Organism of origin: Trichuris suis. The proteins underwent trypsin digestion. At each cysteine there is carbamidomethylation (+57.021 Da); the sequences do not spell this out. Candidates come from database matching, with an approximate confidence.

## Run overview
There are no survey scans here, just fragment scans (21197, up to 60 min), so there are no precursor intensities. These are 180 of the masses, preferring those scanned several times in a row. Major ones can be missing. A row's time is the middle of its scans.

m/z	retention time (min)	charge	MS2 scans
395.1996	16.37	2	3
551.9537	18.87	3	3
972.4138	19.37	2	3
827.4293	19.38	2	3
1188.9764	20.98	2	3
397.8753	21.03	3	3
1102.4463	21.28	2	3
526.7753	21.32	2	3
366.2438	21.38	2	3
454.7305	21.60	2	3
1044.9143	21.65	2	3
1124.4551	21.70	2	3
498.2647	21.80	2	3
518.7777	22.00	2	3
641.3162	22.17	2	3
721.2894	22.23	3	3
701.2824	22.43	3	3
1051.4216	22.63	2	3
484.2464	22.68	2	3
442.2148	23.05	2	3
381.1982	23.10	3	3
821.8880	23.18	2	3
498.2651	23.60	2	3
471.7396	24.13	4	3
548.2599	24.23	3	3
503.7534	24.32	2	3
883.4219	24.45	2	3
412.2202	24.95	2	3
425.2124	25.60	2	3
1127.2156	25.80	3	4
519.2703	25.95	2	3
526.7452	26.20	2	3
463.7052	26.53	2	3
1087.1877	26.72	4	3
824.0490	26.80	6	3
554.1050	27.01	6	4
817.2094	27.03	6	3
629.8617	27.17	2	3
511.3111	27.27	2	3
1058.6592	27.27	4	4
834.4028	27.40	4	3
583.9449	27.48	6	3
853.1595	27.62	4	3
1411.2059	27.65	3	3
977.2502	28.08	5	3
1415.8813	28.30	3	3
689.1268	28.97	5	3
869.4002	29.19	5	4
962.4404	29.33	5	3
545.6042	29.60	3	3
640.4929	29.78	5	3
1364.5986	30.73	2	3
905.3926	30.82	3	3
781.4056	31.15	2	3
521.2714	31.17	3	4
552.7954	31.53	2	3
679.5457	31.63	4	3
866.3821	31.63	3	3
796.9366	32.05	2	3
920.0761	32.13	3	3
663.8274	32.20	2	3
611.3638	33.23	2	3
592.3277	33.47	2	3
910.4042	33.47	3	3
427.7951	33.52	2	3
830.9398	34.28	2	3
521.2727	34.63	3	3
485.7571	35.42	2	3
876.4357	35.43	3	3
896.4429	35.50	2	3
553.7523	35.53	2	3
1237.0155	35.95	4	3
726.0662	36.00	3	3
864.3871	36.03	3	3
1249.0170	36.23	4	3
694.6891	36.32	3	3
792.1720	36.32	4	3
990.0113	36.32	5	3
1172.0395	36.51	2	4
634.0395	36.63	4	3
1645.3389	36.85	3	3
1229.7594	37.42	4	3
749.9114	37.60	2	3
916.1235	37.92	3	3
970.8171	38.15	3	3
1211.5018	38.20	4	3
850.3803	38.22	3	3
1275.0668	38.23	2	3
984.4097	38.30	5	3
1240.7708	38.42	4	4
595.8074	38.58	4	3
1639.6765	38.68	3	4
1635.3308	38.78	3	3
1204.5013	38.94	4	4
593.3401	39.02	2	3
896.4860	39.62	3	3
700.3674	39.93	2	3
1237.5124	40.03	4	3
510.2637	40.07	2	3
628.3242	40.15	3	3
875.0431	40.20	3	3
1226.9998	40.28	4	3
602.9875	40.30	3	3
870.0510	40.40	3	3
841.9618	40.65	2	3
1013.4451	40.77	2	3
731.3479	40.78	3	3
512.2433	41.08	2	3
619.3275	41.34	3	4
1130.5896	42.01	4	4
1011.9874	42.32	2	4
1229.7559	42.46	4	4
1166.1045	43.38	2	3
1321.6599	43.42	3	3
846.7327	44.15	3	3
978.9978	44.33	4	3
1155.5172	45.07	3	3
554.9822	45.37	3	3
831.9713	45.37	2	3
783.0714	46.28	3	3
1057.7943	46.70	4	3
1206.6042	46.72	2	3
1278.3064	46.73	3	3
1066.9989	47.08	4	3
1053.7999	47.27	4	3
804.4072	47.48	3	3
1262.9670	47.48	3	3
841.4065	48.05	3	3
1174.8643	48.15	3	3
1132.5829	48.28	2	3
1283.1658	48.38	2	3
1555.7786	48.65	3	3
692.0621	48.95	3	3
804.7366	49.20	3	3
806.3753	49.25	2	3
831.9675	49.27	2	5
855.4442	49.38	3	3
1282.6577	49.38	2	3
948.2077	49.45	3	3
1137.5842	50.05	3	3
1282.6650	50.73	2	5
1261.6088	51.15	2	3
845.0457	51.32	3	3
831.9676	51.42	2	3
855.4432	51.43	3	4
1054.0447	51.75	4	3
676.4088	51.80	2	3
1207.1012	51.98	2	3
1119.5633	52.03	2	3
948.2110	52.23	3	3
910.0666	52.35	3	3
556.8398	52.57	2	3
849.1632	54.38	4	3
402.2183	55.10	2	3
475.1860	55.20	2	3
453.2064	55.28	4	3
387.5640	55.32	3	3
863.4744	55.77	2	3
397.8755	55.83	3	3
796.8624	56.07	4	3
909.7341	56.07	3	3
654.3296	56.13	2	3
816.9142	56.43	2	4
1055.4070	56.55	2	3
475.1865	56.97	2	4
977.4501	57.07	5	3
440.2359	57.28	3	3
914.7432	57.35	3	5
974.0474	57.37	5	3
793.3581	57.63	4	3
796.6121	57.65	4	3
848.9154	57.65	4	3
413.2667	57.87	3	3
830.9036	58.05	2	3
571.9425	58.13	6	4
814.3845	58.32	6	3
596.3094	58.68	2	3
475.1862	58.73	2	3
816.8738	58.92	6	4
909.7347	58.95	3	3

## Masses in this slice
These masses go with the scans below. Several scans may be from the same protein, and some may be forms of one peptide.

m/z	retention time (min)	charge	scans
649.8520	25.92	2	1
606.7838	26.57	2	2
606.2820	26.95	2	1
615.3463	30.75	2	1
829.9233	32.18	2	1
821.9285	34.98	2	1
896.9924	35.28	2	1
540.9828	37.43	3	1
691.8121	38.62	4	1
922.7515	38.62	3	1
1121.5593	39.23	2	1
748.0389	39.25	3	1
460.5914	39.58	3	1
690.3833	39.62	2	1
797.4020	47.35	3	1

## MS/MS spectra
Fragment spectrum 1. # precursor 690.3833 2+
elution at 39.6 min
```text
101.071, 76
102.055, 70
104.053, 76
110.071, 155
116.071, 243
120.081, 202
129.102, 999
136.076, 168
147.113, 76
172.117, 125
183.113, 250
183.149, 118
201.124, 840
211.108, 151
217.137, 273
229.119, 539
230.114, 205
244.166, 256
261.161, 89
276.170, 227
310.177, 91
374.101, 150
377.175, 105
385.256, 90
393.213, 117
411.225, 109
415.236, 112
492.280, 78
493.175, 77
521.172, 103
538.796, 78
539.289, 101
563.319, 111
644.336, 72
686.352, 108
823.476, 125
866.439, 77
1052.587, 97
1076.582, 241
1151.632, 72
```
Peptide candidates:
1. EVVTQFLATFKP, probability 99%
Protein: ATP synthase subunit alpha (M513_06218, A0A085M6R2)
Interpreted peaks:
  101.071 immonium Q
  102.055 a1
  116.071 y1
  120.081 immonium F
  201.124 a2
  211.108 b2-H2O
  229.119 b2
  230.114 int(TQ)
  244.166 y2
  261.161 int(FL)
  276.170 int(FK)
  310.177 b3-H2O
  411.225 b4-H2O
  492.280 y4
  539.289 b5-H2O
  563.319 y5
  686.352 b6-H2O
  823.476 y7
  1052.587 y9
  1151.632 y10

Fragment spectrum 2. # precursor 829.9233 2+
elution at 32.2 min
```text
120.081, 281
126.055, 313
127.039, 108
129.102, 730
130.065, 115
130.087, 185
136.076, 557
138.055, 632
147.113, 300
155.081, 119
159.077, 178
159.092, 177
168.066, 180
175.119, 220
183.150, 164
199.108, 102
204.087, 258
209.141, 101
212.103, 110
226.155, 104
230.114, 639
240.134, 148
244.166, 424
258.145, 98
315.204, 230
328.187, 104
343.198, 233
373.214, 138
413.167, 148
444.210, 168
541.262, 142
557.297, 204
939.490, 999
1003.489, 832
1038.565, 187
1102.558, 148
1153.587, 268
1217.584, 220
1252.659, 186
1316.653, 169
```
Peptide candidates:
1. TGAIVDVPVGEEM[Oxidation]LGR, probability 99%
Protein: ATP synthase subunit alpha (M513_06218, A0A085M6R2)
Interpreted peaks:
  159.077 b2
  175.119 y1
  212.103 b3-H2O
  230.114 b3
  315.204 a4
  328.187 int(IVD)
  343.198 b4
  557.297 b6
  939.490 y9-CH4SO
  1003.489 y9
  1038.565 y10-CH4SO
  1102.558 y10
  1153.587 y11-CH4SO
  1217.584 y11
  1252.659 y12-CH4SO
  1316.653 y12

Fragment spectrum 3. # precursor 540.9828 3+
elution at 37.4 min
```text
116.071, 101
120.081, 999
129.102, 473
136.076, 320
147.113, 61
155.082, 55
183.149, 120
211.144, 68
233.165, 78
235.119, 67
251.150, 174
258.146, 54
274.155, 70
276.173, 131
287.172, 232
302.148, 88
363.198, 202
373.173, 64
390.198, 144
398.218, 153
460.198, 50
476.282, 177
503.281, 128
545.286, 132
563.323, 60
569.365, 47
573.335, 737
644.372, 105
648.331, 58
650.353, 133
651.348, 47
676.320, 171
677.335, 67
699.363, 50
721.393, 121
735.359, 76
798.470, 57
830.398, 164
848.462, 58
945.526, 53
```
Peptide candidates:
1. LKEVVTQFLATFKP, probability 65%
2. anything else, probability 35%
Protein: ATP synthase subunit alpha (M513_06218, A0A085M6R2), if the peptide is right
Interpreted peaks:
  116.071 y1
  120.081 immonium F
  563.323 y5
  569.365 b5
  798.470 b7
  945.526 b8
Probably mixed in: LPHLGCGYAFINEK/3 at m/z 540.27, with y1 147.113, b2 211.144, y3 390.198, y4 503.281, y5 650.353, b7 735.359

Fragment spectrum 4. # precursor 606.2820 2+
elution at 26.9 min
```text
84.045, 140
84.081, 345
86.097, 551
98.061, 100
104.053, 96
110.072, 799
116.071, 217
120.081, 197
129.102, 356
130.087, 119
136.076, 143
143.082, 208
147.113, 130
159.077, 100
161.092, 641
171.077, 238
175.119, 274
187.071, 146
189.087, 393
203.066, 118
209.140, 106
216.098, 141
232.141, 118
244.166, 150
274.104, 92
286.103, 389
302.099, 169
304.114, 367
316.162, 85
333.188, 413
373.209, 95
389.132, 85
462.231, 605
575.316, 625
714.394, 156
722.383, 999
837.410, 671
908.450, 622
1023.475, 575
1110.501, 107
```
Peptide candidates:
1. TSDADFIETGR, probability 99%
Protein: ATP synthase subunit alpha (M513_06218, A0A085M6R2)
Interpreted peaks:
  84.045 immonium E-H2O
  86.097 immonium L/I
  120.081 immonium F
  159.077 int(TG)
  161.092 a2
  171.077 b2-H2O
  175.119 y1
  187.071 int(DA)
  189.087 b2
  203.066 int(SD)
  232.141 y2
  274.104 int(SDA)
  286.103 b3-H2O
  302.099 int(DAD)
  304.114 b3
  316.162 y3-NH3
  333.188 y3
  389.132 int(SDAD)
  462.231 y4
  575.316 y5
  722.383 y6
  837.410 y7
  908.450 y8
  1023.475 y9
  1110.501 y10

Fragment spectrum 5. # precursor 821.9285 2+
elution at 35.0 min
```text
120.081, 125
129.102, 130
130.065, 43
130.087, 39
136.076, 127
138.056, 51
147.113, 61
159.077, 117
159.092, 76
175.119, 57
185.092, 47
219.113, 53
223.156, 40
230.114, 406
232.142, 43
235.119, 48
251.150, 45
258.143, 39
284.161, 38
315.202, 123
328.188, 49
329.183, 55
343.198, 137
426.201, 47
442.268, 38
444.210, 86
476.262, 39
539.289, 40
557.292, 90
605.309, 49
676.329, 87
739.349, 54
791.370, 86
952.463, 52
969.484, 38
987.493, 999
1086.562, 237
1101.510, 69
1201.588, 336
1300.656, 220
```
Against scan 2, the neutral mass is about 15.99 Da lighter. Recurring here: scan 2's b2, b3, b4, b6 and y1. Moved by the same mass: scan 2's y9 to 987.493, y10 to 1086.562, y11 to 1201.588, y12 to 1300.656.
Peptide candidates:
1. TGAIVDVPVGEEMLGR, probability 99%
Protein: ATP synthase subunit alpha (M513_06218, A0A085M6R2)
Interpreted peaks:
  159.077 b2
  175.119 y1
  230.114 b3
  232.142 y2
  315.202 a4
  328.188 int(IVD)
  343.198 b4
  442.268 b5
  476.262 y4
  557.292 b6
  605.309 y5
  791.370 y7
  969.484 y9-H2O
  987.493 y9
  1086.562 y10
  1201.588 y11
  1300.656 y12

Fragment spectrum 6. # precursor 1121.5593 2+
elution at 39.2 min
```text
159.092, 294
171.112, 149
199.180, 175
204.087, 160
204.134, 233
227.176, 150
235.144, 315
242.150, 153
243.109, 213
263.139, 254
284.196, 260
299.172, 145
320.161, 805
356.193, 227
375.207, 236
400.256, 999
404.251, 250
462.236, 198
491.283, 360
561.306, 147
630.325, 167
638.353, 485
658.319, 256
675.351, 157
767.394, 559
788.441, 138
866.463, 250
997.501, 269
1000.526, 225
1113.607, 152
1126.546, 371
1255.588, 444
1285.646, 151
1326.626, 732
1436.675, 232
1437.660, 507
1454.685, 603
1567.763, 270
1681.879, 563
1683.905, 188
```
Peptide candidates:
1. VYGLQNIQAEEMVEFSSGLK, probability 99%
Protein: ATP synthase subunit alpha (M513_06218, A0A085M6R2)
Interpreted peaks:
  171.112 int(GL)
  235.144 a2
  242.150 int(LQ)
  243.109 int(QN)
  263.139 b2
  299.172 int(GLQ)
  320.161 b3
  356.193 int(LQN)
  404.251 y4
  462.236 int(YGLQ)
  491.283 y5
  561.306 b5
  638.353 y6
  658.319 b6-NH3
  675.351 b6
  767.394 y7
  866.463 y8
  997.501 y9
  1126.546 y10
  1255.588 y11
  1326.626 y12
  1436.675 y13-H2O
  1437.660 y13-NH3
  1454.685 y13
  1567.763 y14

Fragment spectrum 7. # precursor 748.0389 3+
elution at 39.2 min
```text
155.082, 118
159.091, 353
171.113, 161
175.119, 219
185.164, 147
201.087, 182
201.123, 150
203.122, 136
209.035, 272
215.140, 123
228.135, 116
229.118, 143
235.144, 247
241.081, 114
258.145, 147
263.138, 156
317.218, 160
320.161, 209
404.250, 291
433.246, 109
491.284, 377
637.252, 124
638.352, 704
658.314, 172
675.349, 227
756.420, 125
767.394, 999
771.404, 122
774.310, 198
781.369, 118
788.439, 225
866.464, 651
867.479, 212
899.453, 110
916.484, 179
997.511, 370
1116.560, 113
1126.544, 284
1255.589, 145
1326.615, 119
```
Same neutral mass as scan 6, at another charge and at about the same time. The peaks in common include that scan's y5, y6, y7, y8, y9, y10, y11 and y12.
Peptide candidates:
1. VYGLQNIQAEEMVEFSSGLK, probability 99%
Protein: ATP synthase subunit alpha (M513_06218, A0A085M6R2)
Interpreted peaks:
  171.113 int(GL)
  201.087 int(AE)
  201.123 int(VE-CO)
  228.135 int(NI)
  229.118 int(VE)
  235.144 a2
  258.145 int(SGL)
  263.138 b2
  317.218 y3
  320.161 b3
  404.250 y4
  433.246 b4
  491.284 y5
  638.352 y6
  658.314 b6-NH3
  675.349 b6
  767.394 y7
  771.404 b7-NH3
  788.439 b7
  866.464 y8
  899.453 b8-NH3
  916.484 b8
  997.511 y9
  1116.560 b10
  1126.544 y10
  1255.589 y11
  1326.615 y12

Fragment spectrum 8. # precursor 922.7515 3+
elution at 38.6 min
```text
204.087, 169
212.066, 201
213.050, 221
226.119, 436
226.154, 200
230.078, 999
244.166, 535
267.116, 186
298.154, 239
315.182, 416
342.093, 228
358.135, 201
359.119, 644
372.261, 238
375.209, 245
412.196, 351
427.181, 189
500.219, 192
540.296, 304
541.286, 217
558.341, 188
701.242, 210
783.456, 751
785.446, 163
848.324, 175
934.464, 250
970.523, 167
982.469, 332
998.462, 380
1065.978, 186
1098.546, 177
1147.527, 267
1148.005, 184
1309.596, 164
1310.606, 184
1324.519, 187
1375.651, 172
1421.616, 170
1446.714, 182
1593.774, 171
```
Peptide candidates:
1. DNQIDFDDHAFAFEEWPQ[Deamidated]WKPK with an M+2 precursor, probability 80%
2. DNQ[Deamidated]IDFDDHAFAFEEWPQWKPK with an M+2 precursor, probability 10%
Protein: Glutathione S-transferase (M513_02936, A0A085MG12)
Interpreted peaks for the first candidate:
  212.066 b2-H2O
  213.050 b2-NH3
  226.154 y2-H2O
  230.078 b2
  244.166 y2
  358.135 b3
  372.261 y3
  541.286 y8-H2O^2
  558.341 y4
  970.523 y7
  1147.527 y18^2
  1375.651 y10
  1446.714 y11
  1593.774 y12

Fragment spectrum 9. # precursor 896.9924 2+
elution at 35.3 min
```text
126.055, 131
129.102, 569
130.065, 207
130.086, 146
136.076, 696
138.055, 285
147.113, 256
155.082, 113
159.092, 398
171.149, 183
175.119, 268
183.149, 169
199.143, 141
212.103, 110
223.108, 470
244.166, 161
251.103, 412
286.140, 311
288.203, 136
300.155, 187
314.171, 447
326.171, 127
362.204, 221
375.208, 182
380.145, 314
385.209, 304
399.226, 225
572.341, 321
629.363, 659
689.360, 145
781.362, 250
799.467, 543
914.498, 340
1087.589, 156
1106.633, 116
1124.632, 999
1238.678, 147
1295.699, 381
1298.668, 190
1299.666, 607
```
Peptide candidates:
1. VVDALGNPIDGLGPINTK, probability 99%
Protein: ATP synthase subunit alpha (M513_06218, A0A085M6R2)
Interpreted peaks:
  129.102 y1-H2O
  130.086 y1-NH3
  147.113 y1
  155.082 int(GP)
  171.149 a2
  199.143 b2
  212.103 int(NP)
  286.140 int(VDA)
  300.155 int(DAL)
  314.171 b3
  326.171 int(PID)
  362.204 y3
  385.209 b4
  399.226 int(VDAL)
  572.341 y5
  629.363 y6
  799.467 y8
  914.498 y9
  1124.632 y11
  1238.678 y12
  1295.699 y13

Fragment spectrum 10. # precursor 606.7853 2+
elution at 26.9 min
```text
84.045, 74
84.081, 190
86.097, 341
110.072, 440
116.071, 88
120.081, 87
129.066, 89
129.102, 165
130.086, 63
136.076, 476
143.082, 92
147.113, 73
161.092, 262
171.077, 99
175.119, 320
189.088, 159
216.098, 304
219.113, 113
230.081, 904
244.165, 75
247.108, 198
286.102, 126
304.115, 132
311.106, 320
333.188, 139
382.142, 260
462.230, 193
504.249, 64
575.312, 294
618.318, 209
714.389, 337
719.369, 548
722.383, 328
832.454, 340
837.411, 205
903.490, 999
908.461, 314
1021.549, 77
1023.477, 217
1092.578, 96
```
Peptide candidates:
1. TSDADFIETGR with an M+1 precursor, probability 99%
Protein: ATP synthase subunit alpha (M513_06218, A0A085M6R2)
Interpreted peaks:
  84.045 immonium E-H2O
  86.097 immonium L/I
  120.081 immonium F
  161.092 a2
  171.077 b2-H2O
  175.119 y1
  189.088 b2
  286.102 b3-H2O
  304.115 b3
  333.188 y3
  462.230 y4
  575.312 y5
  722.383 y6
  837.411 y7
  1023.477 y9

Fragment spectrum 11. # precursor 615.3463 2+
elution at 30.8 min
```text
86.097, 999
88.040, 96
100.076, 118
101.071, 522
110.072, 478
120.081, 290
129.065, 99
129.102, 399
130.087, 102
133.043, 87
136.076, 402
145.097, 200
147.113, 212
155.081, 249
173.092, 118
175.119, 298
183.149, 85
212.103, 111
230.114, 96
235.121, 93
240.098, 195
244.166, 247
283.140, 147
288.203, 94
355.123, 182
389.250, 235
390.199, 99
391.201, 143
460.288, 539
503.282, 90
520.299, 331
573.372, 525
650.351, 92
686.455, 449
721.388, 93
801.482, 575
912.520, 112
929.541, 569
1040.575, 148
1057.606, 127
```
Peptide candidates:
1. ATQQDLLATIR, probability 99%
Protein: ATP synthase subunit alpha (M513_06218, A0A085M6R2)
Interpreted peaks:
  86.097 immonium L/I
  88.040 immonium D
  101.071 immonium Q
  145.097 a2
  155.081 b2-H2O
  173.092 b2
  175.119 y1
  212.103 int(TQ-H2O)
  230.114 int(TQ)
  283.140 b3-H2O
  288.203 y2
  389.250 y3
  460.288 y4
  520.299 y9-H2O^2
  573.372 y5
  686.455 y6
  801.482 y7
  912.520 y8-NH3
  929.541 y8
  1040.575 y9-NH3
  1057.606 y9

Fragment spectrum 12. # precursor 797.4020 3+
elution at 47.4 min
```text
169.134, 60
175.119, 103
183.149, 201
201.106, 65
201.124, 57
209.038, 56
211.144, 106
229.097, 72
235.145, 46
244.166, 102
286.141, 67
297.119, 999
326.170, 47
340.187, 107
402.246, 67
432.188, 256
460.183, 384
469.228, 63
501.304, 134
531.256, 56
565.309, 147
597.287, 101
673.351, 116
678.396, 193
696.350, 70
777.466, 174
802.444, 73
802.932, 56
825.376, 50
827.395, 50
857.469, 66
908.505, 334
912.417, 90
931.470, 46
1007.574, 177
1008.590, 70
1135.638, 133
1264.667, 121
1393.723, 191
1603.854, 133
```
Peptide candidates:
1. [Gln->pyro-Glu]-QGQYVPMPIEEQVMVIYAGVR, probability 99%
Protein: ATP synthase subunit alpha (M513_06218, A0A085M6R2)
Interpreted peaks:
  175.119 y1
  183.149 int(PI-CO)
  211.144 int(PI)
  297.119 b3
  340.187 int(PIE)
  402.246 y4
  432.188 a4
  460.183 b4
  469.228 int(PIEE)
  565.309 y5
  597.287 int(PIEEQ)
  678.396 y6
  777.466 y7
  908.505 y8
  1007.574 y9
  1135.638 y10
  1264.667 y11
  1393.723 y12
  1603.854 y14

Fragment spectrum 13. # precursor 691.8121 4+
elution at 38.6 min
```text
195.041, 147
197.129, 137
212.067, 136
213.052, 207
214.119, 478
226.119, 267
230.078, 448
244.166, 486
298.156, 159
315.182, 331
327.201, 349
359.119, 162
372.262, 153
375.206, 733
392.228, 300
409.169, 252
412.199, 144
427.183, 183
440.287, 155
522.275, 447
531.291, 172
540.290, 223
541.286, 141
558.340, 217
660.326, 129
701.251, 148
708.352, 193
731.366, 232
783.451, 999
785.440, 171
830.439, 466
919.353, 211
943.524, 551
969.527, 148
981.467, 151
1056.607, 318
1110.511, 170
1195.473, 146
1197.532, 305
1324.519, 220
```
Peptide candidates:
1. DNQ[Deamidated]IDFDDHAFAFEEWPQWKPK, probability 85%
2. DN[Deamidated]QIDFDDHAFAFEEWPQWKPK, probability 5%
Protein: Glutathione S-transferase (M513_02936, A0A085MG12)
Interpreted peaks for the first candidate:
  212.067 b2-H2O
  213.052 b2-NH3
  230.078 b2
  244.166 y2
  359.119 b3
  372.262 y3
  392.228 y6^2
  412.199 int(WPQ)
  540.290 int(PQWK)
  558.340 y4
  783.451 y6
  969.527 y7

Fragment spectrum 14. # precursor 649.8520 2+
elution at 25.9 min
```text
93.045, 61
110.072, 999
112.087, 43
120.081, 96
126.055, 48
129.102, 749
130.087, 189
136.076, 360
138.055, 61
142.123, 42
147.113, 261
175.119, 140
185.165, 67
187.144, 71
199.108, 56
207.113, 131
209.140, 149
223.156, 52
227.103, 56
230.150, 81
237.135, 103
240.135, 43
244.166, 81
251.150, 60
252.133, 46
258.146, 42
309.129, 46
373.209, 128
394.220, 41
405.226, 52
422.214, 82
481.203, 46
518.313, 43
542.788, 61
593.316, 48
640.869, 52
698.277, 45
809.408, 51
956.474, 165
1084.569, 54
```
Peptide candidates:
1. ITKFEQEYLK, probability 99%
Protein: ATP synthase subunit alpha (M513_06218, A0A085M6R2)
Interpreted peaks:
  120.081 immonium F
  129.102 y1-H2O
  130.087 y1-NH3
  136.076 immonium Y
  147.113 y1
  187.144 a2
  542.788 y8^2
  593.316 y9^2
  809.408 y6
  956.474 y7
  1084.569 y8

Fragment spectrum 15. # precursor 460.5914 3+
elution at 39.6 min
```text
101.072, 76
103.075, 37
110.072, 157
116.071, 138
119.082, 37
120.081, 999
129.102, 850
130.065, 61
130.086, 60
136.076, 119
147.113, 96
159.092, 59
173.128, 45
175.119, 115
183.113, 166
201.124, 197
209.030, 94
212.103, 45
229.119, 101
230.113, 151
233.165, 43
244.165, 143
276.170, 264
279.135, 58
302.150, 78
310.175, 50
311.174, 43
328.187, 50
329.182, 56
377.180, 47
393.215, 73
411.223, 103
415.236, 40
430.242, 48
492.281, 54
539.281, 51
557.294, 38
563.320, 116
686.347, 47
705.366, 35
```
The same neutral mass as scan 1, at another charge and at about the same time. Recurring here: that scan's b2, y1, y2, y4 and y5.
Peptide candidates:
1. EVVTQFLATFKP, probability 99%
Protein: ATP synthase subunit alpha (M513_06218, A0A085M6R2)
Interpreted peaks:
  101.072 immonium Q
  116.071 y1
  120.081 immonium F
  201.124 a2
  212.103 int(TQ-H2O)
  229.119 b2
  230.113 int(TQ)
  244.165 y2
  276.170 int(FK)
  310.175 b3-H2O
  311.174 int(VTQ-H2O)
  328.187 b3
  329.182 int(VTQ)
  377.180 int(TQF)
  411.223 b4-H2O
  492.281 y4
  539.281 b5-H2O
  557.294 b5
  563.320 y5
  686.347 b6-H2O

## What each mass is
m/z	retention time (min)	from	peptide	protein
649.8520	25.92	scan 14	ITKFEQEYLK	ATP synthase subunit alpha (A0A085M6R2)
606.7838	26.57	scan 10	TSDADFIETGR with an M+1 precursor	ATP synthase subunit alpha (A0A085M6R2)
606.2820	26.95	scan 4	TSDADFIETGR	ATP synthase subunit alpha (A0A085M6R2)
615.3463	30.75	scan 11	ATQQDLLATIR	ATP synthase subunit alpha (A0A085M6R2)
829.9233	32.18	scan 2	TGAIVDVPVGEEM[Oxidation]LGR	ATP synthase subunit alpha (A0A085M6R2)
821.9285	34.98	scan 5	TGAIVDVPVGEEMLGR	ATP synthase subunit alpha (A0A085M6R2)
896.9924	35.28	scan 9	VVDALGNPIDGLGPINTK	ATP synthase subunit alpha (A0A085M6R2)
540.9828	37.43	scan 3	LKEVVTQFLATFKP (uncertain)	ATP synthase subunit alpha (A0A085M6R2), if the peptide is right
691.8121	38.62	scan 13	DNQ[Deamidated]IDFDDHAFAFEEWPQWKPK	Glutathione S-transferase (A0A085MG12)
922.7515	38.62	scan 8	DNQIDFDDHAFAFEEWPQ[Deamidated]WKPK with an M+2 precursor (uncertain)	Glutathione S-transferase (A0A085MG12)
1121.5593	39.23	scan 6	VYGLQNIQAEEMVEFSSGLK	ATP synthase subunit alpha (A0A085M6R2)
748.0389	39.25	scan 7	VYGLQNIQAEEMVEFSSGLK	ATP synthase subunit alpha (A0A085M6R2)
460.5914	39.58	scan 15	EVVTQFLATFKP	ATP synthase subunit alpha (A0A085M6R2)
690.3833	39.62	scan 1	EVVTQFLATFKP	ATP synthase subunit alpha (A0A085M6R2)
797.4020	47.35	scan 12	[Gln->pyro-Glu]-QGQYVPMPIEEQVMVIYAGVR	ATP synthase subunit alpha (A0A085M6R2)

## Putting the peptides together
- Scans 1, 2, 4, 5, 6, 7, 9, 10, 11, 12, 14 and 15: 8 peptides of ATP synthase subunit alpha (M513_06218, A0A085M6R2). These scans cover residues 67-77, 88-107, 155-188, 494-514, 525-534, 538-548 and 563-574 of its 574 residues. Scan 3 may belong here too.